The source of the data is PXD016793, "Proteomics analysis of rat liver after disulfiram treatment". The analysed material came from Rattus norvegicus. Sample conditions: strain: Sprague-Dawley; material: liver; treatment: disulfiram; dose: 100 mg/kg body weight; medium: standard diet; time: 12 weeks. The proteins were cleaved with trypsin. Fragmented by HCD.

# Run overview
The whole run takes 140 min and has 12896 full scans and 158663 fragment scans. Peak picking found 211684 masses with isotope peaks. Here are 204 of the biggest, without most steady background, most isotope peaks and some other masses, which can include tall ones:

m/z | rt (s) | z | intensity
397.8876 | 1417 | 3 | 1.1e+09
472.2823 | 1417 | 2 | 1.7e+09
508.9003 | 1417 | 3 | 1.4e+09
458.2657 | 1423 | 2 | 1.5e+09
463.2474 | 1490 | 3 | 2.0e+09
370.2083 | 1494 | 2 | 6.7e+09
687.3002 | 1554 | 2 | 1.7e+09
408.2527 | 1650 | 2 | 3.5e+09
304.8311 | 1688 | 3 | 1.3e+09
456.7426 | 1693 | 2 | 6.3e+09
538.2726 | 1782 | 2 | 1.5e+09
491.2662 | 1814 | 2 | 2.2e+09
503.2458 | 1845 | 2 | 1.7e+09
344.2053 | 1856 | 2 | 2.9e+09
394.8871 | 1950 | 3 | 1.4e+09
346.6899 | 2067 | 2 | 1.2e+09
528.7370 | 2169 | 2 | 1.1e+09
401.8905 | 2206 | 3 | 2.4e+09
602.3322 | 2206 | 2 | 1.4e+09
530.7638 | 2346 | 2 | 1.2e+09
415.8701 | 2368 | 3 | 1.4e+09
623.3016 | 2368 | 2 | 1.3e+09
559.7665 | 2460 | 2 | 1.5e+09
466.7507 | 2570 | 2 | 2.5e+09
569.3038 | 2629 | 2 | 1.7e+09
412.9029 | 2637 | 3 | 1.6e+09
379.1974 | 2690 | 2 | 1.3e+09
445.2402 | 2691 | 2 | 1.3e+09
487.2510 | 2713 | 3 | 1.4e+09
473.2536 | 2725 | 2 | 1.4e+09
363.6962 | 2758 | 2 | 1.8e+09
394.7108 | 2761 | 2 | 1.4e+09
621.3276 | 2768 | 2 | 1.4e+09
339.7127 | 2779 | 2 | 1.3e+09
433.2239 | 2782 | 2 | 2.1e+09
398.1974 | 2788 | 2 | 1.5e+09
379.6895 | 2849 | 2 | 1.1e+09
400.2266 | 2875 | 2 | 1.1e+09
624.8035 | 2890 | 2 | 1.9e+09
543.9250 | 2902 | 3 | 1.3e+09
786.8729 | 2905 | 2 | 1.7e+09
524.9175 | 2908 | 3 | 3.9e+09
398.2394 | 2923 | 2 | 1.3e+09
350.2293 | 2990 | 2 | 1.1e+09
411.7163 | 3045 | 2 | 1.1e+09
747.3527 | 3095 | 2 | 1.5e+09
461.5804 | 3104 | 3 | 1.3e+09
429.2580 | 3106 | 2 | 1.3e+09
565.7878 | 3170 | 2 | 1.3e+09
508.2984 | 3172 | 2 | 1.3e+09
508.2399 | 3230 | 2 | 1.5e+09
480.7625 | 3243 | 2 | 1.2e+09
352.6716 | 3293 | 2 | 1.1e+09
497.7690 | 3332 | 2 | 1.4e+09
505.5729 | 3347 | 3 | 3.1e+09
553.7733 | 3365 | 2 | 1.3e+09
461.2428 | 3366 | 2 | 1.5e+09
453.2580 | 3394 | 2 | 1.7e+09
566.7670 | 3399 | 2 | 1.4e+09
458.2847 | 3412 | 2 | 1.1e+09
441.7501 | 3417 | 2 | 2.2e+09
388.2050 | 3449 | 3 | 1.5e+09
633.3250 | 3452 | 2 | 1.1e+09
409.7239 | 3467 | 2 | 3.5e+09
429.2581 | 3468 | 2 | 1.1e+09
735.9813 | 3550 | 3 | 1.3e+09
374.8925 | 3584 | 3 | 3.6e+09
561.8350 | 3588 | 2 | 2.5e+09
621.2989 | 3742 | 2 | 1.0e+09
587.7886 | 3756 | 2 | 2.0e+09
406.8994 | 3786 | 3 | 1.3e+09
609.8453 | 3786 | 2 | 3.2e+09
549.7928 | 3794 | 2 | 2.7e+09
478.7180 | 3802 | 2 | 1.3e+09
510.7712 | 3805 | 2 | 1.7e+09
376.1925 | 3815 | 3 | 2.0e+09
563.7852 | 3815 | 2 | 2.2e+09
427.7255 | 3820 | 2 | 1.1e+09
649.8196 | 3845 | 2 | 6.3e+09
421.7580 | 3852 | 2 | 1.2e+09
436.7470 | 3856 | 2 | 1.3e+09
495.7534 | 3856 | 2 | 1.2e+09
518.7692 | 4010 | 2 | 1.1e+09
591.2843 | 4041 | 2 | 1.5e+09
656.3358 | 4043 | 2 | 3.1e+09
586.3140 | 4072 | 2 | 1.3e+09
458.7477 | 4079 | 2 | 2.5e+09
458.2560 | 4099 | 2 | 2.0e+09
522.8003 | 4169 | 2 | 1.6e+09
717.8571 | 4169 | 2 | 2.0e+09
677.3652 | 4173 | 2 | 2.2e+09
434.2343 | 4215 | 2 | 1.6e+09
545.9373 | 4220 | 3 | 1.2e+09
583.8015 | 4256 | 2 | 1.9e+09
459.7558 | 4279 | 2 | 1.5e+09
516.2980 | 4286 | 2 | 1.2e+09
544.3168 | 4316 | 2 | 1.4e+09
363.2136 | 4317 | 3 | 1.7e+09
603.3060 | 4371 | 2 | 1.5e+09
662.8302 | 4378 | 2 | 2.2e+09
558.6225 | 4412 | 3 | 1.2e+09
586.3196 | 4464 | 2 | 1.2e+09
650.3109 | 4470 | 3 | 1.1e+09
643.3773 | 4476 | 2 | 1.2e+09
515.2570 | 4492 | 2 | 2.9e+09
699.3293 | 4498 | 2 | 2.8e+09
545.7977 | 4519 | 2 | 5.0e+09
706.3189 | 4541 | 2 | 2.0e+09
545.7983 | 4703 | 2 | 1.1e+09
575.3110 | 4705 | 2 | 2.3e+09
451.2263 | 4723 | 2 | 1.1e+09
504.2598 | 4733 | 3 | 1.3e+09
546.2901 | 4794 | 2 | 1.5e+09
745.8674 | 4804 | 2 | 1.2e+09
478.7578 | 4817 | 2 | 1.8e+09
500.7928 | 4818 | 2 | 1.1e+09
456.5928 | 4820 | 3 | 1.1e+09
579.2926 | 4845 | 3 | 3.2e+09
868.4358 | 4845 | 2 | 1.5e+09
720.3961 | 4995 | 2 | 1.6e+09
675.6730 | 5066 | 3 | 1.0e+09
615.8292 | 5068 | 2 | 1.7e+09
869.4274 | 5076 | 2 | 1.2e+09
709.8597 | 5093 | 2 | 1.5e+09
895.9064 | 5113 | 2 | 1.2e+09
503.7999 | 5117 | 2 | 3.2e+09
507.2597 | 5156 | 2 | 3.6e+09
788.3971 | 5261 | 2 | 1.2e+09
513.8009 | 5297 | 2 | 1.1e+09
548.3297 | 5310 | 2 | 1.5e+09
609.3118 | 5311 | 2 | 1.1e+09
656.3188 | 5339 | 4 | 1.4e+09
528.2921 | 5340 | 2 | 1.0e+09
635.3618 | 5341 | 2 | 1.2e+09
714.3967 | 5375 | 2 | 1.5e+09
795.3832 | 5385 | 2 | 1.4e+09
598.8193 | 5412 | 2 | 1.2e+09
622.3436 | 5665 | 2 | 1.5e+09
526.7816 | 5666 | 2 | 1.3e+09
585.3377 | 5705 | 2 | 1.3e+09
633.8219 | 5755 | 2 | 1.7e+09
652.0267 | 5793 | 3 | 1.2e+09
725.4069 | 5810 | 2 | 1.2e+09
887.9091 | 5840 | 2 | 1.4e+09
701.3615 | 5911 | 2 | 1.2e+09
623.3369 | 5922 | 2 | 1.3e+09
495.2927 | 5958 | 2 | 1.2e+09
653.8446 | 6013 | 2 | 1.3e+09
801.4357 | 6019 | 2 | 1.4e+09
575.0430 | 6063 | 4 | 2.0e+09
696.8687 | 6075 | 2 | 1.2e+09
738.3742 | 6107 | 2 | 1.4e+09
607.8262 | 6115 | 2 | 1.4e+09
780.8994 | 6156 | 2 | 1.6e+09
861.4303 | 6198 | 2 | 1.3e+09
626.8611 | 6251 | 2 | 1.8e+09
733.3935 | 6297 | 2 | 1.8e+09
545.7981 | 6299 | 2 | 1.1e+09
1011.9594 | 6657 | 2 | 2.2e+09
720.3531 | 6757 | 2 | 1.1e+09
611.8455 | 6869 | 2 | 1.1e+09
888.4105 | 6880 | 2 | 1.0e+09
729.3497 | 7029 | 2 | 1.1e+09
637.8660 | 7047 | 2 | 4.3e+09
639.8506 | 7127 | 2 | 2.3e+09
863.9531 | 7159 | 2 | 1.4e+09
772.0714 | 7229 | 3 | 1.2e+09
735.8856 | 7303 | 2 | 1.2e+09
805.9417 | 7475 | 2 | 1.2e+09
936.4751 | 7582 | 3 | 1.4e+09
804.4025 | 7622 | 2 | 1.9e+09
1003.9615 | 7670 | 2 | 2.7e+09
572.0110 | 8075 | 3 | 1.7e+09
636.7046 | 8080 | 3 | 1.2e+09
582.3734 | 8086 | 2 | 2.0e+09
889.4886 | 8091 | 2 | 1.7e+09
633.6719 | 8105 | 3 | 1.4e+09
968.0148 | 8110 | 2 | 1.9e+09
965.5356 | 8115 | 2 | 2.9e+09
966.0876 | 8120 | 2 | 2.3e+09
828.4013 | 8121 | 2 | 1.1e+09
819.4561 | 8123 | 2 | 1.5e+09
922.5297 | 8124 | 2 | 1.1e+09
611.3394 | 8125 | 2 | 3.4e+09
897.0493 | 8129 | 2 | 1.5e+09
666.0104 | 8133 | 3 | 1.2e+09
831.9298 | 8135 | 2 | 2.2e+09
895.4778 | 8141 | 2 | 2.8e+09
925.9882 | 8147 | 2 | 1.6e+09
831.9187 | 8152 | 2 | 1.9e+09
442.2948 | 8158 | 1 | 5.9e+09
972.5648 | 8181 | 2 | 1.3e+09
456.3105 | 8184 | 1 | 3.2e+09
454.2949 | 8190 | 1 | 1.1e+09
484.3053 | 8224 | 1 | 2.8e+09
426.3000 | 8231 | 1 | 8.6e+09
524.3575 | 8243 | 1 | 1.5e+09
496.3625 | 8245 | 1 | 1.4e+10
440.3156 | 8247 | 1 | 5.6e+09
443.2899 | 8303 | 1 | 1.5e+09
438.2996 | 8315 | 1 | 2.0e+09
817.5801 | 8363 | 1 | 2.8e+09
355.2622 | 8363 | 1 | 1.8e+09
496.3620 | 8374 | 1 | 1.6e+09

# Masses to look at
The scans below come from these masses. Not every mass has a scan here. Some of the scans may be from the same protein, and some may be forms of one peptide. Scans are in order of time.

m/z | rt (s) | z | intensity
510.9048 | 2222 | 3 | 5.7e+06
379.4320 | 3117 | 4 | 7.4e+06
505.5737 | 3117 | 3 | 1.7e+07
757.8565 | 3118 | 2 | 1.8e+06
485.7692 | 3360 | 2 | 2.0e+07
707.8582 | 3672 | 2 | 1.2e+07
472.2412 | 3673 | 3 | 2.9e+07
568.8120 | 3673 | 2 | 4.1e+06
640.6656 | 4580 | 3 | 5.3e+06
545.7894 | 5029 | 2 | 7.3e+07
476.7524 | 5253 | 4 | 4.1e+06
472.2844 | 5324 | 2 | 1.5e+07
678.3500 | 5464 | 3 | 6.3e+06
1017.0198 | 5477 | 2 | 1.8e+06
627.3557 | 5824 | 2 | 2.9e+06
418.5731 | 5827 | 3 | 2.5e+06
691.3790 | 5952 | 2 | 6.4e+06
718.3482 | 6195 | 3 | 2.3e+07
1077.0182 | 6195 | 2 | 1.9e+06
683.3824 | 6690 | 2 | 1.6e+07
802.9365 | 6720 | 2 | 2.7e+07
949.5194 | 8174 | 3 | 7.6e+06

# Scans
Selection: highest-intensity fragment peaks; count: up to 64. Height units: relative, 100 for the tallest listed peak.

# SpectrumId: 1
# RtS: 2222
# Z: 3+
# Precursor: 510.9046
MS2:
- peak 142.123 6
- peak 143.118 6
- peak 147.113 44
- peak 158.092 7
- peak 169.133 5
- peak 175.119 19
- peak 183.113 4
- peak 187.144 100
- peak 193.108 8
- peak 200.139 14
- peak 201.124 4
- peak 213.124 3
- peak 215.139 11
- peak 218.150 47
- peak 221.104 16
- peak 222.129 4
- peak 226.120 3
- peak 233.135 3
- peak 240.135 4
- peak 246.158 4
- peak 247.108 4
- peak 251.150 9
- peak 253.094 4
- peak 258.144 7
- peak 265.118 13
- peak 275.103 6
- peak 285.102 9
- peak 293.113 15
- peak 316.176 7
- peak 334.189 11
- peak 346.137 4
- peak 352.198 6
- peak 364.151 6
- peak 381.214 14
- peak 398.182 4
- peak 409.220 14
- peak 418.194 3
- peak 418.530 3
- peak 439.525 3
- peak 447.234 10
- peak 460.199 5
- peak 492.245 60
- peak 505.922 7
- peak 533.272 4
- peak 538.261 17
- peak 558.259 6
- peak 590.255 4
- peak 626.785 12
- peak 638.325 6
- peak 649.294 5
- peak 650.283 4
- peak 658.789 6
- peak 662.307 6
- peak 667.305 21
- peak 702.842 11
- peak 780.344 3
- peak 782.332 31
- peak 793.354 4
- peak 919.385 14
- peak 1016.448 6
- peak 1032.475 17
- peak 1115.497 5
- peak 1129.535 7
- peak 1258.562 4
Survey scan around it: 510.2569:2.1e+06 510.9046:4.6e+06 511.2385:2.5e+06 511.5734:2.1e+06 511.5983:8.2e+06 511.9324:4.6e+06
Interpretation: TLHM[+15.9949]LHDEEYAR
Est. probability: 99%
Protein: 60 kDa lysophospholipase (Aspg, O88202)
Peak assignments:
- 175.119: y1 +R
- 246.158: y2 +A
- 409.220: y3 +Y
- 538.261: y4 +E
- 667.305: y5 +E
- 782.332: y6 +D
- 919.385: y7 +H
- 460.199: y7^2
- 1032.475: y8 +L
- 590.255: y9^2 +M[+15.9949]
- 658.789: y10^2 +H
- 439.525: y10^3
- 215.139: b2 +TL
- 352.198: b3 +H
- 158.092: y1-17
- 649.294: y5-18
- 650.283: y5-17
- 558.259: y9-64^2
- 626.785: y10-64^2
- 334.189: b3-18
- 187.144: a2
- 251.150: LH internal
- 253.094: HD internal
- 265.118: EY-28 internal
- 275.103: EY-18 internal
- 285.102: HM[+15.9949] internal
- 293.113: EY internal
- 346.137: EYA-18 internal
- 364.151: EYA internal

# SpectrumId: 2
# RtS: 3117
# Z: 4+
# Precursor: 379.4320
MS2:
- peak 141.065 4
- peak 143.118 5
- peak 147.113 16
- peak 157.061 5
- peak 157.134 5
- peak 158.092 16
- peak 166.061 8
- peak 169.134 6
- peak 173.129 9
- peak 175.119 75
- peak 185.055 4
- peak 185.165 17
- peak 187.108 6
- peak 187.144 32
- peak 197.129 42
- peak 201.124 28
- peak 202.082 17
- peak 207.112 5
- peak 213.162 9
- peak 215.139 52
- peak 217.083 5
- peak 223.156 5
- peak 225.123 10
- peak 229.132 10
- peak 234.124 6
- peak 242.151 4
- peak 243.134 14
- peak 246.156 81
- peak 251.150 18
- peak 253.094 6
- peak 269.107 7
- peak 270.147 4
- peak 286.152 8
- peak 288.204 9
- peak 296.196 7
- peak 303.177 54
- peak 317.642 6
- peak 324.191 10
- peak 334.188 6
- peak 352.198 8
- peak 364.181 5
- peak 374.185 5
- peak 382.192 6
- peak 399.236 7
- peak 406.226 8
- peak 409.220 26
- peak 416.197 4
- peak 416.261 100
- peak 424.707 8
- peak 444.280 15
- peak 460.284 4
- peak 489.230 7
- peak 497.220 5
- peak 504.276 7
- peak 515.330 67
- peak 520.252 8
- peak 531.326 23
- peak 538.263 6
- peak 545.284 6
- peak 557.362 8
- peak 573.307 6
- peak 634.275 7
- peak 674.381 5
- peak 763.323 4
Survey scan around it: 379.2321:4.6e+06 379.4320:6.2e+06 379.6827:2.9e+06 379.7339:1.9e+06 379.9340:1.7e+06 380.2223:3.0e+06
Against scan 1, the neutral mass is about 15.99 Da lighter. Shared peaks include scan 1's b2, b3, y1, y2, y3 and y4.
Interpretation: TLHMLHDEEYAR
Est. probability: 99%
Protein: 60 kDa lysophospholipase (Aspg, O88202)
Peak assignments:
- 175.119: y1 +R
- 246.156: y2 +A
- 409.220: y3 +Y
- 538.263: y4 +E
- 215.139: b2 +TL
- 352.198: b3 +H
- 424.707: b7^2
- 489.230: b8^2 +E
- 158.092: y1-17
- 229.132: y2-17
- 520.252: y4-18
- 197.129: b2-18
- 334.188: b3-18
- 187.144: a2
- 382.192: LHM internal
- 497.220: MLHD internal

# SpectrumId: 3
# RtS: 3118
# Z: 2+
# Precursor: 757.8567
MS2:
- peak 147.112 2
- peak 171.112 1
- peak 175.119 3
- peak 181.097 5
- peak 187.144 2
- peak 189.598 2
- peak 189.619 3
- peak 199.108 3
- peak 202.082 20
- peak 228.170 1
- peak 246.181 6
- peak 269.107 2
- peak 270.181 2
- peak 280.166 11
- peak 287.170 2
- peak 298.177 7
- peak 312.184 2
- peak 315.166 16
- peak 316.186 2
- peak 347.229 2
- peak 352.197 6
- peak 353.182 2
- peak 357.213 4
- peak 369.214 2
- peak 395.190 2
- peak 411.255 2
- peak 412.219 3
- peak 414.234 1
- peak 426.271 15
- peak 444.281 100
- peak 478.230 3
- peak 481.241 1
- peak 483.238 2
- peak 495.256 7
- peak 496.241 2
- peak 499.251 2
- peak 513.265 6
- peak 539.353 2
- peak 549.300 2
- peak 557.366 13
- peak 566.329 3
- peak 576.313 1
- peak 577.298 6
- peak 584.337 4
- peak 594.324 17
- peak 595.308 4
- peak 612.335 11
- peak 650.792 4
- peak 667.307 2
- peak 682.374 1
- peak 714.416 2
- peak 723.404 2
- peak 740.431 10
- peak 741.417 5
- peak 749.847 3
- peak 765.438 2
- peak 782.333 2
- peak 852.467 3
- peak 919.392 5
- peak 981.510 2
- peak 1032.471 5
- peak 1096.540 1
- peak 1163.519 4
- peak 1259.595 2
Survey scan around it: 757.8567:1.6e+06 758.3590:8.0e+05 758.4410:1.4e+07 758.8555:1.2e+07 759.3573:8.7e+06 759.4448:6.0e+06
Against scan 1, this peptide measures about 15.99 Da lighter. Recurring here: scan 1's b3, y1, y5, y6, y7 and y8. Moved by the same mass, divided by the ion's charge: scan 1's y10^2 to 650.792.
Interpretation: TLHMLHDEEYAR
Est. probability: 90%
Protein: 60 kDa lysophospholipase (Aspg, O88202)
Peak assignments:
- 175.119: y1 +R
- 667.307: y5
- 782.333: y6 +D
- 919.392: y7 +H
- 1032.471: y8 +L
- 1163.519: y9 +M
- 650.792: y10^2 +H
- 352.197: b3 +TLH
- 483.238: b4 +M
- 187.144: a2
Probable second peptide in the scan: QEYDESGPSIVHR (2+), giving y7 765.438, y8 852.467, y9 981.510, y10 1096.540

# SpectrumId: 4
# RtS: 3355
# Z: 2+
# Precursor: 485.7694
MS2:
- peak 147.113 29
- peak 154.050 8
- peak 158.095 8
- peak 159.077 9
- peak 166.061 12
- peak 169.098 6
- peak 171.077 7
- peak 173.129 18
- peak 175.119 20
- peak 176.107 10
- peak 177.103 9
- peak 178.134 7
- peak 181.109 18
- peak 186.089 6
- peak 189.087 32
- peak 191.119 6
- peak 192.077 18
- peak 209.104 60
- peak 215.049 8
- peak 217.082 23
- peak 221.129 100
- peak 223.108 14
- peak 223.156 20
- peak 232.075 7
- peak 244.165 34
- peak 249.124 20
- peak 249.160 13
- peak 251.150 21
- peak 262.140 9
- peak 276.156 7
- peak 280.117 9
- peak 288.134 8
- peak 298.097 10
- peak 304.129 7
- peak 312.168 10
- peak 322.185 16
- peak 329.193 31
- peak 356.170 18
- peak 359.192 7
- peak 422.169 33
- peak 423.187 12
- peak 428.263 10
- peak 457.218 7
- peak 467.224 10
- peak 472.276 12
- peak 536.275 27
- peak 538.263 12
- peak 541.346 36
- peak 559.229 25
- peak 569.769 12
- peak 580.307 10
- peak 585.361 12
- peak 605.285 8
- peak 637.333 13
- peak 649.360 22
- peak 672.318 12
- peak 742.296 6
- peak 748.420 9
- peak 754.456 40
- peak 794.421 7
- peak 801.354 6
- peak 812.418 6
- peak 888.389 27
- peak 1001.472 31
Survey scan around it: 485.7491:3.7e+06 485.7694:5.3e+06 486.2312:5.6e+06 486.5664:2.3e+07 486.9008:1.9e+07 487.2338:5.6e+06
Interpretation: SEGGVLVPGR
Est. probability: 99%
Protein: 60 kDa lysophospholipase (Aspg, O88202)
Peak assignments:
- 175.119: y1 +R
- 329.193: y3 +PG
- 428.263: y4 +V
- 541.346: y5 +L
- 754.456: y8 +GGV
- 217.082: b2 +SE
- 312.168: y3-17
- 189.087: a2

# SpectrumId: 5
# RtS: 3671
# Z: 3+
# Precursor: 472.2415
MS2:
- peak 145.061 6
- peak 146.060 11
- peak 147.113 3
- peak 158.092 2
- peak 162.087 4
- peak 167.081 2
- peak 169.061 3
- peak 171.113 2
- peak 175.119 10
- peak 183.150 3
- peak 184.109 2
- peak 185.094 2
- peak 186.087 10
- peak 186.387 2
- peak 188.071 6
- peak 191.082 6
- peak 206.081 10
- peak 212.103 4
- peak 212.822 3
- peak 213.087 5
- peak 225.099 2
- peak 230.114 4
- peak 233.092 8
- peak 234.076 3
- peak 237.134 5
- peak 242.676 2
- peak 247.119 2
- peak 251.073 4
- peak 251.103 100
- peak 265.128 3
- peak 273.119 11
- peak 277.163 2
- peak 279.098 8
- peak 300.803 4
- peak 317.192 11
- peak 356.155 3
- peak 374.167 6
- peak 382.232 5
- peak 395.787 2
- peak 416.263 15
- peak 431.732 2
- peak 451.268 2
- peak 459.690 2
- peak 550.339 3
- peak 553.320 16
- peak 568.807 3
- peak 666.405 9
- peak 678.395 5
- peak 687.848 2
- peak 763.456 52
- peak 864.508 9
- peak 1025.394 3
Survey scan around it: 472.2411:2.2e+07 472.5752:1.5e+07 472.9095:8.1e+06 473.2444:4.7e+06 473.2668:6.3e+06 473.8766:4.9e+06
Interpretation: DYSGQTPLHVAAR
Est. probability: 99%
Protein: 60 kDa lysophospholipase (Aspg, O88202)
Peak assignments:
- 175.119: y1 +R
- 317.192: y3 +AA
- 416.263: y4 +V
- 553.320: y5 +H
- 277.163: y5^2
- 666.405: y6 +L
- 763.456: y7 +P
- 382.232: y7^2
- 864.508: y8 +T
- 568.807: y11^2 +SGQ
- 279.098: b2 +DY
- 158.092: y1-17
- 251.103: a2
- 145.061: SG internal
- 171.113: VA internal
- 186.087: GQ internal
- 212.103: QT-18 internal
- 230.114: QT internal
- 237.134: HV internal
- 273.119: SGQ internal
- 374.167: SGQT internal

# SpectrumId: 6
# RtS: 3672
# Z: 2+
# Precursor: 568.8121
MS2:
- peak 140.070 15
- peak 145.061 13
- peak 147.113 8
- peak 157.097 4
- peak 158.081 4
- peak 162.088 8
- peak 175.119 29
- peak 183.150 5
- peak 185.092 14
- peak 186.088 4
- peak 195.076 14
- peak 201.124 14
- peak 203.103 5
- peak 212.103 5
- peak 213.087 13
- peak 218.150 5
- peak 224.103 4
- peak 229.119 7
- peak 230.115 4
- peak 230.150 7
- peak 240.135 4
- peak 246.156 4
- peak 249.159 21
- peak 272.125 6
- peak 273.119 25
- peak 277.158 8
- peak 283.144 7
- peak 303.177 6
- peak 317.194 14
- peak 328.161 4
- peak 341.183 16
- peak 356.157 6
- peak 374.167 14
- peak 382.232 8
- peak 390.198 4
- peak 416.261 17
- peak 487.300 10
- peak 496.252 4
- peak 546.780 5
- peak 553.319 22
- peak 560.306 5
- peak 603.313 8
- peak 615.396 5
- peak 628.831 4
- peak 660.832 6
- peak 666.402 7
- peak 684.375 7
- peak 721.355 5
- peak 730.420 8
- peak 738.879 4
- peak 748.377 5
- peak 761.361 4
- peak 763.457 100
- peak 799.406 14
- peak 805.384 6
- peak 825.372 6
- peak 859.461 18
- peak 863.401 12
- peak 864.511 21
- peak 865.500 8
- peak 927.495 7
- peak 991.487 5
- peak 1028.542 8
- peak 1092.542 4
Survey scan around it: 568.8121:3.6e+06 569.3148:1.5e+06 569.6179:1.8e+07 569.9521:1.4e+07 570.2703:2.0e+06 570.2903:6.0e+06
Relative to scan 5, the neutral mass is about 278.09 Da lighter. The two peak together, so the shorter may have broken off the longer in the ion source. Recurring here: scan 5's y1, y3, y4, y5, y6, y7, y7^2 and y8.
Interpretation: SGQTPLHVAAR
Est. probability: 99%
Protein: 60 kDa lysophospholipase (Aspg, O88202)
Peak assignments:
- 175.119: y1 +R
- 246.156: y2 +A
- 317.194: y3 +A
- 416.261: y4 +V
- 553.319: y5 +H
- 666.402: y6 +L
- 763.457: y7 +P
- 382.232: y7^2
- 864.511: y8 +T
- 145.061: b2 +SG
- 273.119: b3 +Q
- 374.167: b4 +T
- 721.355: b7 +PLH
- 356.157: b4-18
- 186.088: GQ internal
- 212.103: QT-18 internal
- 230.115: QT internal

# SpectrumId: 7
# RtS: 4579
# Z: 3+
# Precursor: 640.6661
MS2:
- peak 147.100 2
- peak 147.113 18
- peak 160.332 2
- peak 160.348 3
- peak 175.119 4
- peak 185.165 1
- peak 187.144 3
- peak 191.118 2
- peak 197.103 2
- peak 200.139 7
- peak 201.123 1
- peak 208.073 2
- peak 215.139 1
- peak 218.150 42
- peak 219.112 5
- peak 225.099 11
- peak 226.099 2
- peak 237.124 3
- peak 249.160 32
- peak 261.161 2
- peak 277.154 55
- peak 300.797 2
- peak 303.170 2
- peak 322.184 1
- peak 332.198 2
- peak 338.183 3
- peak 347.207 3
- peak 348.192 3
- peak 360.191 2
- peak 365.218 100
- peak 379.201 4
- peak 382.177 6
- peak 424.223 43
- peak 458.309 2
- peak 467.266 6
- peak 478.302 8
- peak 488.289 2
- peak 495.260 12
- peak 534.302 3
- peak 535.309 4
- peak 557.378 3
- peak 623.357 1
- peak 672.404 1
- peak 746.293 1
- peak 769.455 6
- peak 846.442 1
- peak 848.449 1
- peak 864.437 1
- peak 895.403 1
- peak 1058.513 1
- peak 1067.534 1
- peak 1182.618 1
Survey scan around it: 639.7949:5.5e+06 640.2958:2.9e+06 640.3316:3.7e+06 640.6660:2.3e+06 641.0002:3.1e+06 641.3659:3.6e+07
Interpretation: SHLVVHSNM[+15.9949]EPDVGLLR as its M+1 isotope
Est. probability: 85%
Alternatives: other - 15%
Protein: 60 kDa lysophospholipase (Aspg, O88202)
Peak assignments:
- 175.119: y1 +R
- 458.309: y4 +GLL
- 557.378: y5 +V
- 672.404: y6 +D
- 769.455: y7 +P
- 225.099: b2 +SH
- 338.183: b3 +L
- 1182.618: y11-64
- 197.103: a2
- 226.099: b2 13C

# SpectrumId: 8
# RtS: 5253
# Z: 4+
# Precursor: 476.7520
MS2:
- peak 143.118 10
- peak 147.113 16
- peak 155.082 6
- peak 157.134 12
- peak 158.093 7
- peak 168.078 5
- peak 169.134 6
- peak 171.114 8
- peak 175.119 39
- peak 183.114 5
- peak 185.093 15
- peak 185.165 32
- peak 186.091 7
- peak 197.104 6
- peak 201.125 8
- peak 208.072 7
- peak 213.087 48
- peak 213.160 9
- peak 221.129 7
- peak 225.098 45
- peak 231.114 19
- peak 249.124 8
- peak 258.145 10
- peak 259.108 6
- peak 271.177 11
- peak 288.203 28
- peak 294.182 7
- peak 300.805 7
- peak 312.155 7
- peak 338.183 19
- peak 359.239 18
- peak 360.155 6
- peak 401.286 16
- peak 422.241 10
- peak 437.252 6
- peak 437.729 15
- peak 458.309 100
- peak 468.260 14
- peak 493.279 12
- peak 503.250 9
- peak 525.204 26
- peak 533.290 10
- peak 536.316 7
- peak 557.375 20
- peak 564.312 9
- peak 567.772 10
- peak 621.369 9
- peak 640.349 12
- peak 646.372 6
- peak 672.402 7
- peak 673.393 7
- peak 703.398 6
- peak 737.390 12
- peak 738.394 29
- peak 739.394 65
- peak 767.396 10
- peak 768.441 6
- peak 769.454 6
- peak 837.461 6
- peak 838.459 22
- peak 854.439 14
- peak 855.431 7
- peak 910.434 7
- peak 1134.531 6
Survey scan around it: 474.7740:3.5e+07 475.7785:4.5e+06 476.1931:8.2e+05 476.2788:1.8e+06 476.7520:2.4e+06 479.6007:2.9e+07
Interpretation: SHLVVHSNMEPDVGLLR as its M+1 isotope
Est. probability: 99%
Protein: 60 kDa lysophospholipase (Aspg, O88202)
Peak assignments:
- 175.119: y1 +R
- 288.203: y2 +L
- 401.286: y3 +L
- 458.309: y4 +G
- 557.375: y5 +V
- 672.402: y6 +D
- 769.454: y7 +P
- 225.098: b2 +SH
- 338.183: b3 +L
- 437.252: b4 +V
- 536.316: b5 +V
- 437.729: b8^2 +HSN
- 503.250: b9^2 +M
- 1134.531: b10 +E
- 567.772: b10^2
- 158.093: y1-17
- 271.177: y2-17
- 197.104: a2
- 312.155: PDV internal

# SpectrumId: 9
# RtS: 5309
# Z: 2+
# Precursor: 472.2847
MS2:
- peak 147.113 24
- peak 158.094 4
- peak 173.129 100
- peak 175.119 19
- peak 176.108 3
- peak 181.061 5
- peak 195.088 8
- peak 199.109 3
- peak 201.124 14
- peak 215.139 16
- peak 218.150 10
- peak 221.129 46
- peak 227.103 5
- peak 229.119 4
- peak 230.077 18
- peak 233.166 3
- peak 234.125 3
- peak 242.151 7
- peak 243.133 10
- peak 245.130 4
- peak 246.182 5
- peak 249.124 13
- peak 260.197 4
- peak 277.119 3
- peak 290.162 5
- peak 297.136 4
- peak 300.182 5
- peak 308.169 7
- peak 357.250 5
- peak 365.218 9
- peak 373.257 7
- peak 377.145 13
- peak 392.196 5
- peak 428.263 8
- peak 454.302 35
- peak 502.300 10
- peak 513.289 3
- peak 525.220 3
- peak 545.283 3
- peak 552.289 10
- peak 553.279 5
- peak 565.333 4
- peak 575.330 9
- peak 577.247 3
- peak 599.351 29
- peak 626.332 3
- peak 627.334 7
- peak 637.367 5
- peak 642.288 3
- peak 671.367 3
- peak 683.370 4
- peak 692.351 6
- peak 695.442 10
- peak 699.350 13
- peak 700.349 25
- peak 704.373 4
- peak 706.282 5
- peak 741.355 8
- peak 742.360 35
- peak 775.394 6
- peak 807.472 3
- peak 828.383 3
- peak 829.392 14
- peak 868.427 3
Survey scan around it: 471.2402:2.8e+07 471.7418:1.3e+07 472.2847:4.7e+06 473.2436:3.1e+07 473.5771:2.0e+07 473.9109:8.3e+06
Interpretation: TFLQPPLK
Est. probability: 99%
Protein: 60 kDa lysophospholipase (Aspg, O88202)
Peak assignments:
- 147.113: y1 +K
- 260.197: y2 +L
- 357.250: y3 +P
- 454.302: y4 +P
- 695.442: y6 +LQ
- 249.124: b2 +TF
- 565.333: y5-17
- 221.129: a2
Probable second peptide in the scan: HGIPFFVK (2+), giving b2 195.088, y2 246.182, b3 308.169, b5 552.289, y5 637.367, y7 807.472

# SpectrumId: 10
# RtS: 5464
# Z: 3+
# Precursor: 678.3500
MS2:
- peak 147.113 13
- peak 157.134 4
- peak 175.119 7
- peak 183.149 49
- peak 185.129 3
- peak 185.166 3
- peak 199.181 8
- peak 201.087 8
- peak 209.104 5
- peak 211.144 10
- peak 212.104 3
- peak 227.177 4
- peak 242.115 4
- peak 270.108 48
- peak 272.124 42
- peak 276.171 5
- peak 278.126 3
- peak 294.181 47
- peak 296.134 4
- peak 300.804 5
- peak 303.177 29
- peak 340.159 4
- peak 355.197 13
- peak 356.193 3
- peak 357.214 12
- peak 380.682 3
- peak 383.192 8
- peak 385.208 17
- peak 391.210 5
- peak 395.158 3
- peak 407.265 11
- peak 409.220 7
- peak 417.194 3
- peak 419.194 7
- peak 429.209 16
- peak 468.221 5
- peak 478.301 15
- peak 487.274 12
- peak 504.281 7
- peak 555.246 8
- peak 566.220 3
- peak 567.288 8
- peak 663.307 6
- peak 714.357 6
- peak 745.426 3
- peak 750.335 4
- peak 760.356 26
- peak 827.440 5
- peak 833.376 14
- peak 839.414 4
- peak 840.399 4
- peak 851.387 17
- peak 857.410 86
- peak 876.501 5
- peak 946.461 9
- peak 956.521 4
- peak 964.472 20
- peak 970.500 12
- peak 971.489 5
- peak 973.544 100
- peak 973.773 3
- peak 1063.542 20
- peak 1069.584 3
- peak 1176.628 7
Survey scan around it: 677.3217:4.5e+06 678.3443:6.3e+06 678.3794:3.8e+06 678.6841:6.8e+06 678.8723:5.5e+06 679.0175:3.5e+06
Interpretation: AHSLPEDTLVLPPASSDQR
Est. probability: 99%
Protein: 60 kDa lysophospholipase (Aspg, O88202)
Peak assignments:
- 175.119: y1 +R
- 303.177: y2 +Q
- 663.307: y6
- 760.356: y7 +P
- 380.682: y7^2
- 857.410: y8 +P
- 429.209: y8^2
- 970.500: y9 +L
- 209.104: b2 +AH
- 296.134: b3 +S
- 409.220: b4 +L
- 750.335: b7 +PED
- 851.387: b8 +T
- 964.472: b9 +L
- 1063.542: b10 +V
- 1176.628: b11 +L
- 278.126: b3-18
- 391.210: b4-18
- 833.376: b8-18
- 417.194: b8-18^2
- 946.461: b9-18
- 407.265: VLPP internal

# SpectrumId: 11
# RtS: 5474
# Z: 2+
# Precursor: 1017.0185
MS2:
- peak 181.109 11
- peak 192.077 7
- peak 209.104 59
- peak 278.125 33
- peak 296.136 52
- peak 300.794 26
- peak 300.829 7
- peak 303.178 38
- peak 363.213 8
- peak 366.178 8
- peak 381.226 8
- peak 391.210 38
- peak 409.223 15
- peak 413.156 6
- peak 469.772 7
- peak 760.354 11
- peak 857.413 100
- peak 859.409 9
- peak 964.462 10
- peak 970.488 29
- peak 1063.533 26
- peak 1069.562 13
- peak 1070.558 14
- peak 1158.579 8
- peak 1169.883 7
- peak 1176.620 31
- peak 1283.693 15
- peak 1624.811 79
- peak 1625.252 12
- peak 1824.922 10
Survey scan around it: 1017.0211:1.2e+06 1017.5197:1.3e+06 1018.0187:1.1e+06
The same neutral mass as scan 10, at another charge and at about the same time. Recurring here: scan 10's b4, b9, b10, b11, y2, y7, y8 and y9.
Interpretation: AHSLPEDTLVLPPASSDQR
Est. probability: 99%
Protein: 60 kDa lysophospholipase (Aspg, O88202)
Peak assignments:
- 303.178: y2 +QR
- 760.354: y7
- 857.413: y8 +P
- 970.488: y9 +L
- 1069.562: y10 +V
- 1283.693: y12 +TL
- 1624.811: y15 +PED
- 1824.922: y17 +SL
- 209.104: b2 +AH
- 296.136: b3 +S
- 409.223: b4 +L
- 964.462: b9
- 1063.533: b10 +V
- 1176.620: b11 +L
- 278.125: b3-18
- 391.210: b4-18
- 181.109: a2
- 381.226: a4
- 1070.558: y10 13C

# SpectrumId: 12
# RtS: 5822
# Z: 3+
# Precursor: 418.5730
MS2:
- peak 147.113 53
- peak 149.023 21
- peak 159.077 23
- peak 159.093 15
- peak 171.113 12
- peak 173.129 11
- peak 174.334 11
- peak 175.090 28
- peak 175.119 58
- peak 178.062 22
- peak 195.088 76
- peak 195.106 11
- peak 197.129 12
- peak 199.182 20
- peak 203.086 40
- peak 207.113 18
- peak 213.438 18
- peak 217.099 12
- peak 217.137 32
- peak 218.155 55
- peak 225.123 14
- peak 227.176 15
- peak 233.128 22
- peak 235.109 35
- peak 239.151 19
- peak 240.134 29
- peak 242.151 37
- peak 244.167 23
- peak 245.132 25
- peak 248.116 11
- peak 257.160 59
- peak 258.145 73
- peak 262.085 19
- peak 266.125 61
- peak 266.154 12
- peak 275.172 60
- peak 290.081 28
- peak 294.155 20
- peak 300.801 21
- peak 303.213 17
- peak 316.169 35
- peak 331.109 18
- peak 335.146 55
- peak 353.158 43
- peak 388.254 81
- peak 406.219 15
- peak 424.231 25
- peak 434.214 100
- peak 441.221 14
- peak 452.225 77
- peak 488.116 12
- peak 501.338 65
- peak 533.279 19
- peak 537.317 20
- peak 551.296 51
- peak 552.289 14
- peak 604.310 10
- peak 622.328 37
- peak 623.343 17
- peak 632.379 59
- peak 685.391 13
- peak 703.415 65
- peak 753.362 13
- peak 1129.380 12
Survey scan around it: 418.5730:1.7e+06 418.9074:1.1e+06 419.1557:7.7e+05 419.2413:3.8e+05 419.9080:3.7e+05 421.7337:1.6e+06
Interpretation: GHASVVAMLLQK
Est. probability: 99%
Protein: 60 kDa lysophospholipase (Aspg, O88202)
Peak assignments:
- 147.113: y1 +K
- 275.172: y2 +Q
- 388.254: y3 +L
- 501.338: y4 +L
- 632.379: y5 +M
- 703.415: y6 +A
- 195.088: b2 +GH
- 266.125: b3 +A
- 353.158: b4 +S
- 452.225: b5 +V
- 551.296: b6 +V
- 622.328: b7 +A
- 753.362: b8 +M
- 257.160: y2-18
- 258.145: y2-17
- 248.116: b3-18
- 335.146: b4-18
- 434.214: b5-18
- 533.279: b6-18
- 604.310: b7-18
- 424.231: a5
- 159.077: AS internal
- 171.113: VA internal
- 175.090: AM-28 internal
- 199.182: LL-28 internal
- 203.086: AM internal
- 217.137: ML-28 internal
- 227.176: LL internal
- 242.151: LQ internal
- 245.132: ML internal
- 316.169: AML internal

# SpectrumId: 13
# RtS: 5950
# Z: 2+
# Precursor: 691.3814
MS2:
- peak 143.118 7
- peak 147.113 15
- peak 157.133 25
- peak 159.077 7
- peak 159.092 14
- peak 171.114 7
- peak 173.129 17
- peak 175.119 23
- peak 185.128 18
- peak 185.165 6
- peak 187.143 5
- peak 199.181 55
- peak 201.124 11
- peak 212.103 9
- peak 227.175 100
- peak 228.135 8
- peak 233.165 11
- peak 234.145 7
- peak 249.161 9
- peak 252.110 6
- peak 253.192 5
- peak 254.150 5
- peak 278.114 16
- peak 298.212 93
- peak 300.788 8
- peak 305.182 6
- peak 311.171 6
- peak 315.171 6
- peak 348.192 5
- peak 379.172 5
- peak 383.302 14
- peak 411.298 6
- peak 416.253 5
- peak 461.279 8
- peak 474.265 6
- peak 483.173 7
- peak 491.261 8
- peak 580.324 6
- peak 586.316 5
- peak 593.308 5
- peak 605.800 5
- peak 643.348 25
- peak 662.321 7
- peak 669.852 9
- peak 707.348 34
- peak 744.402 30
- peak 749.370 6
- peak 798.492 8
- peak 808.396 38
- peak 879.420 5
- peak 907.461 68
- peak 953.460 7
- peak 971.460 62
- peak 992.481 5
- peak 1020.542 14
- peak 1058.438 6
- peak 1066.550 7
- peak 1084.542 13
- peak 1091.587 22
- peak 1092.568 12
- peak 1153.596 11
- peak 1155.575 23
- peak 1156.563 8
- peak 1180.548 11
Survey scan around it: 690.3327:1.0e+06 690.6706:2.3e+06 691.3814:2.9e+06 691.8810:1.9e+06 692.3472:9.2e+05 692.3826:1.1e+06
Interpretation: LLAIYTGGTIGM[+15.9949]R
Est. probability: 99%
Protein: 60 kDa lysophospholipase (Aspg, O88202)
Peak assignments:
- 175.119: y1 +R
- 379.172: y3 +GM[+15.9949]
- 593.308: y5 +TI
- 707.348: y7 +GG
- 808.396: y8 +T
- 971.460: y9 +Y
- 1084.542: y10 +I
- 1155.575: y11 +A
- 227.175: b2 +LL
- 298.212: b3 +A
- 411.298: b4 +I
- 643.348: y7-64
- 744.402: y8-64
- 907.461: y9-64
- 953.460: y9-18
- 1020.542: y10-64
- 1091.587: y11-64
- 199.181: a2
- 383.302: a4
- 143.118: IG-28 internal
- 157.133: LA-28 internal
- 159.077: TG internal
- 171.114: IG internal
- 185.128: LA internal
- 348.192: AIY internal
- 461.279: LAIY internal

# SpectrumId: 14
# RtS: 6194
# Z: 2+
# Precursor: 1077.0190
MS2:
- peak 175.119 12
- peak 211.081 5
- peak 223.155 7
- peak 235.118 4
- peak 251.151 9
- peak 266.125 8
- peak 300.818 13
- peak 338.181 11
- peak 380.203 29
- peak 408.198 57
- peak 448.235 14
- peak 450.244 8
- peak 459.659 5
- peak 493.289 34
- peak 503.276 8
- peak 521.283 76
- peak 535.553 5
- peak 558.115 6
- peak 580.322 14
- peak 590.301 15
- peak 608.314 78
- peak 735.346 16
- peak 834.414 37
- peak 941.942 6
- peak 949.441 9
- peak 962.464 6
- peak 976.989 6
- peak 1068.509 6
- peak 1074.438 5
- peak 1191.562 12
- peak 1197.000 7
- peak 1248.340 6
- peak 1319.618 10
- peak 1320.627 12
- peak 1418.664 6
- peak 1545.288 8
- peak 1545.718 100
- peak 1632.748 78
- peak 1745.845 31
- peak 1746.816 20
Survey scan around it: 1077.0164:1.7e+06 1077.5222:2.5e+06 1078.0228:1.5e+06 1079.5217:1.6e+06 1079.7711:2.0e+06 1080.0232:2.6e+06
Interpretation: AAGAHLSPQELEDVGTELC[+57.0215]R
Est. probability: 99%
Protein: 60 kDa lysophospholipase (Aspg, O88202)
Peak assignments:
- 175.119: y1 +R
- 448.235: y3 +LC[+57.0215]
- 735.346: y6 +GTE
- 834.414: y7 +V
- 949.441: y8 +D
- 1191.562: y10 +LE
- 1320.627: y11 +E
- 1545.718: y13 +PQ
- 1632.748: y14 +S
- 1745.845: y15 +L
- 941.942: y16^2 +H
- 408.198: b5
- 521.283: b6 +L
- 608.314: b7 +S
- 962.464: b10 +PQE
- 1319.618: b13 +LED
- 503.276: b6-18
- 590.301: b7-18
- 380.203: a5
- 493.289: a6
- 580.322: a7
- 1068.509: p-17^2
- 223.155: HL-28 internal
- 251.151: HL internal
- 266.125: GAH internal
- 338.181: HLS internal

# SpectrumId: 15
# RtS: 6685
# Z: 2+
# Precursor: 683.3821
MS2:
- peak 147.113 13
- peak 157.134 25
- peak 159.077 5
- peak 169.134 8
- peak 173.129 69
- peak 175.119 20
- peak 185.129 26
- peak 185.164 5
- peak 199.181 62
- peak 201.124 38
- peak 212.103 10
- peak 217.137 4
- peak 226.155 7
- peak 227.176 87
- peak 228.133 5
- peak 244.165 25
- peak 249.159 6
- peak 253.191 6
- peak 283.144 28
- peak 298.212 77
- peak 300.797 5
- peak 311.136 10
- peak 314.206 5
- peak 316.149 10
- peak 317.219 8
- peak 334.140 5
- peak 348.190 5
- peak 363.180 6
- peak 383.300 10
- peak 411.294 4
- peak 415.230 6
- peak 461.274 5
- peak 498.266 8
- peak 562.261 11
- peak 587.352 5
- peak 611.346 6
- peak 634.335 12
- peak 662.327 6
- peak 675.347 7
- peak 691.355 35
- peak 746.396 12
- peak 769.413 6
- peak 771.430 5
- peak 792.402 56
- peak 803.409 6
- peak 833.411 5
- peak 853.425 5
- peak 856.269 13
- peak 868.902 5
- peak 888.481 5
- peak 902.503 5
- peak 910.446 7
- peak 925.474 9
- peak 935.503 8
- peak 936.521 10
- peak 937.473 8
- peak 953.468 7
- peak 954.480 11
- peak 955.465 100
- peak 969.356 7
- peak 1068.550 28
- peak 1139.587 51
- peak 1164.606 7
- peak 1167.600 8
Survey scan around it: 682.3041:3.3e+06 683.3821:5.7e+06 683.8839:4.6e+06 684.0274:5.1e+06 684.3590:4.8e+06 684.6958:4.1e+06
Against scan 13, this peptide measures about 16.00 Da lighter. Shared peaks include that scan's b2, b3, b4 and y1. Shifted by that mass: scan 13's y3 to 363.180, y7 to 691.355, y8 to 792.402, y9 to 955.465, y10 to 1068.550.
Interpretation: LLAIYTGGTIGMR
Est. probability: 99%
Protein: 60 kDa lysophospholipase (Aspg, O88202)
Peak assignments:
- 175.119: y1 +R
- 363.180: y3 +GM
- 634.335: y6 +GTI
- 691.355: y7 +G
- 792.402: y8 +T
- 955.465: y9 +Y
- 1068.550: y10 +I
- 1139.587: y11 +A
- 227.176: b2 +LL
- 298.212: b3 +A
- 411.294: b4 +I
- 199.181: a2
- 383.300: a4
- 157.134: LA-28 internal
- 159.077: TG internal
- 185.129: LA internal
- 348.190: AIY internal
- 461.274: LAIY internal

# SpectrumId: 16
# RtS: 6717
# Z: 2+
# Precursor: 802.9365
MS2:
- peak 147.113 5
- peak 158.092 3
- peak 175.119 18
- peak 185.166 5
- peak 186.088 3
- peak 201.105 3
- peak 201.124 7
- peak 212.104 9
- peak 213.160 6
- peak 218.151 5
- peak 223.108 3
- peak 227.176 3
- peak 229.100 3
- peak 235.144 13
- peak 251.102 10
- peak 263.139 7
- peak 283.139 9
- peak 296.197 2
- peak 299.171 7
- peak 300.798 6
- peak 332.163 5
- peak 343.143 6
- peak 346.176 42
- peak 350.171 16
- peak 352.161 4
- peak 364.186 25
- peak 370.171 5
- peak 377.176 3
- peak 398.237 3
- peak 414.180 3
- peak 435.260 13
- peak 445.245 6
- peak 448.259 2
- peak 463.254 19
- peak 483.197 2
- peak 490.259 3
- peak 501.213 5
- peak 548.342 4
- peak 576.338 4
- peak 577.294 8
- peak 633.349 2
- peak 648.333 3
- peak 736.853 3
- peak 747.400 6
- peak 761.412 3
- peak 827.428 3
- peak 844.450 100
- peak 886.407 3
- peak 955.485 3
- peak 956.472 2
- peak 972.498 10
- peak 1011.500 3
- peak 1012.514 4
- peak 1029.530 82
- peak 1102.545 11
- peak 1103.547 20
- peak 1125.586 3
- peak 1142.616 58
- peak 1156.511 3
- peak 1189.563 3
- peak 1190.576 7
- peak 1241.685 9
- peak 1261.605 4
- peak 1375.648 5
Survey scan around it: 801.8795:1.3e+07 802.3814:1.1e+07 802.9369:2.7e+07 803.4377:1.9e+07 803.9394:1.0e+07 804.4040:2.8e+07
Interpretation: LSYVLGQPGLSLSDR
Est. probability: 99%
Protein: 60 kDa lysophospholipase (Aspg, O88202)
Peak assignments:
- 175.119: y1 +R
- 377.176: y3 +SD
- 490.259: y4 +L
- 577.294: y5 +S
- 747.400: y7 +GL
- 844.450: y8 +P
- 972.498: y9 +Q
- 1029.530: y10 +G
- 1142.616: y11 +L
- 1241.685: y12 +V
- 201.124: b2 +LS
- 364.186: b3 +Y
- 463.254: b4 +V
- 576.338: b5 +L
- 633.349: b6 +G
- 761.412: b7 +Q
- 158.092: y1-17
- 827.428: y8-17
- 955.485: y9-17
- 1012.514: y10-17
- 1125.586: y11-17
- 346.176: b3-18
- 445.245: b4-18
- 435.260: a4
- 548.342: a5
- 185.166: VL-28 internal
- 186.088: GQ internal
- 213.160: VL internal
- 223.108: SY-28 internal
- 235.144: YV-28 internal
- 251.102: SY internal
- 263.139: YV internal
- 283.139: GQP internal
- 299.171: LGQ internal
- 332.163: SYV-18 internal
- 350.171: SYV internal
- 398.237: VLGQ internal
Probable second peptide in the scan: MPNASPEELADMVAK (2+), giving y1 147.113, y2 218.151, b2 229.100, b3 343.143, b4 414.180, y4 448.259, b5 501.213, y10 1102.545

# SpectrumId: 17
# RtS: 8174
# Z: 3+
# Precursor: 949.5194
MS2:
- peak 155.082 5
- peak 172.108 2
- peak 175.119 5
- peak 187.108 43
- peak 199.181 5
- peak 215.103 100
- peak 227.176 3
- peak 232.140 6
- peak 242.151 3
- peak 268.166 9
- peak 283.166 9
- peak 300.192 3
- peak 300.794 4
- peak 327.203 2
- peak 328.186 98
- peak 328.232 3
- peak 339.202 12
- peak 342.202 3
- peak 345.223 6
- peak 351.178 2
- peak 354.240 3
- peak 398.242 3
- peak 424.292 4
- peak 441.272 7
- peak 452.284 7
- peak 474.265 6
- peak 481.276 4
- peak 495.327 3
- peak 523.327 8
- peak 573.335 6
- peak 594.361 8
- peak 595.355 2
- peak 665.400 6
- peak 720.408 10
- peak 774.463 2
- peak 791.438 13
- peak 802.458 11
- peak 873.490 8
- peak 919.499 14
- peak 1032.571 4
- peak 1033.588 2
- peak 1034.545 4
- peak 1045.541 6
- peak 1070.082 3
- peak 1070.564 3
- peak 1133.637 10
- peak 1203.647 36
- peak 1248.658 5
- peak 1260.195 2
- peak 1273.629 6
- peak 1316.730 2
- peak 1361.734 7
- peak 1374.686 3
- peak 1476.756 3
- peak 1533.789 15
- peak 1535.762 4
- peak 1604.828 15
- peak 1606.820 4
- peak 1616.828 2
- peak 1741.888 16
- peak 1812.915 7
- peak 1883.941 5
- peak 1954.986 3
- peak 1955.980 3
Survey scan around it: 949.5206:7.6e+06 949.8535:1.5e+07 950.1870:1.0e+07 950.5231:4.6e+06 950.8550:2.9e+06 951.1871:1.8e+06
Interpretation: DVLLPGLALAAAHAGDLDTLQAFVELGR
Est. probability: 99%
Protein: 60 kDa lysophospholipase (Aspg, O88202)
Peak assignments:
- 175.119: y1 +R
- 232.140: y2 +G
- 345.223: y3 +L
- 474.265: y4 +E
- 573.335: y5 +V
- 720.408: y6 +F
- 791.438: y7 +A
- 919.499: y8 +Q
- 1032.571: y9 +L
- 1133.637: y10 +T
- 1248.658: y11 +D
- 1361.734: y12 +L
- 1476.756: y13 +D
- 1533.789: y14 +G
- 1604.828: y15 +A
- 1741.888: y16 +H
- 1812.915: y17 +A
- 1883.941: y18 +A
- 1954.986: y19 +A
- 1034.545: y20^2 +L
- 1070.082: y21^2 +A
- 1203.647: y24^2 +PGL
- 1260.195: y25^2 +L
- 1316.730: y26^2 +L
- 215.103: b2 +DV
- 328.186: b3 +L
- 441.272: b4 +L
- 595.355: b6 +PG
- 187.108: a2
- 300.192: a3
- 155.082: PG internal
- 199.181: LL-28 internal
- 227.176: LL internal
- 242.151: LQ internal
- 268.166: LPG internal
- 327.203: ALAA internal
- 339.202: PGLA internal
- 342.202: VEL internal
- 351.178: AAAH internal
- 452.284: PGLAL internal
- 523.327: PGLALA internal
- 1955.980: y19 13C

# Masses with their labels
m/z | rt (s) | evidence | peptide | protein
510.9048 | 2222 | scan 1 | TLHM[+15.9949]LHDEEYAR | Aspg
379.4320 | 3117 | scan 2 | TLHMLHDEEYAR | Aspg
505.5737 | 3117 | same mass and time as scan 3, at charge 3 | TLHMLHDEEYAR | Aspg
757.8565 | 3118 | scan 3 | TLHMLHDEEYAR | Aspg
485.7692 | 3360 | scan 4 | SEGGVLVPGR | Aspg
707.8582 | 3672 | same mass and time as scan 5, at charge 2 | DYSGQTPLHVAAR | Aspg
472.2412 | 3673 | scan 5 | DYSGQTPLHVAAR | Aspg
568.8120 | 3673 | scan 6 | SGQTPLHVAAR | Aspg
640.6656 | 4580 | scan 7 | SHLVVHSNM[+15.9949]EPDVGLLR as its M+1 isotope | Aspg
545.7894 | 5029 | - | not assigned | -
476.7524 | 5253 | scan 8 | SHLVVHSNMEPDVGLLR as its M+1 isotope | Aspg
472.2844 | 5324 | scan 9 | TFLQPPLK | Aspg
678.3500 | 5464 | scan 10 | AHSLPEDTLVLPPASSDQR | Aspg
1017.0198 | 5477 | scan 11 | AHSLPEDTLVLPPASSDQR | Aspg
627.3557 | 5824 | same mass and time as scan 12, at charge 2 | GHASVVAMLLQK | Aspg
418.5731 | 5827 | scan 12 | GHASVVAMLLQK | Aspg
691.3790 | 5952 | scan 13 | LLAIYTGGTIGM[+15.9949]R | Aspg
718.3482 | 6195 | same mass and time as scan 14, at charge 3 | AAGAHLSPQELEDVGTELC[+57.0215]R | Aspg
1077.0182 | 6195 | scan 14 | AAGAHLSPQELEDVGTELC[+57.0215]R | Aspg
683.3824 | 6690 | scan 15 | LLAIYTGGTIGMR | Aspg
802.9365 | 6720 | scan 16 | LSYVLGQPGLSLSDR | Aspg
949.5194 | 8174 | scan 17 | DVLLPGLALAAAHAGDLDTLQAFVELGR | Aspg

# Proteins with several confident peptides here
- Scans 1, 2, 3, 4, 5, 6, 7, 8, 9, 10, 11, 12, 13, 14, 15, 16 and 17: 12 peptides of 60 kDa lysophospholipase (Aspg, O88202). These scans cover residues 11-33, 41-71, 226-242, 254-261, 334-348, 395-422, 428-440, 442-453 and 485-504 of its 564 residues.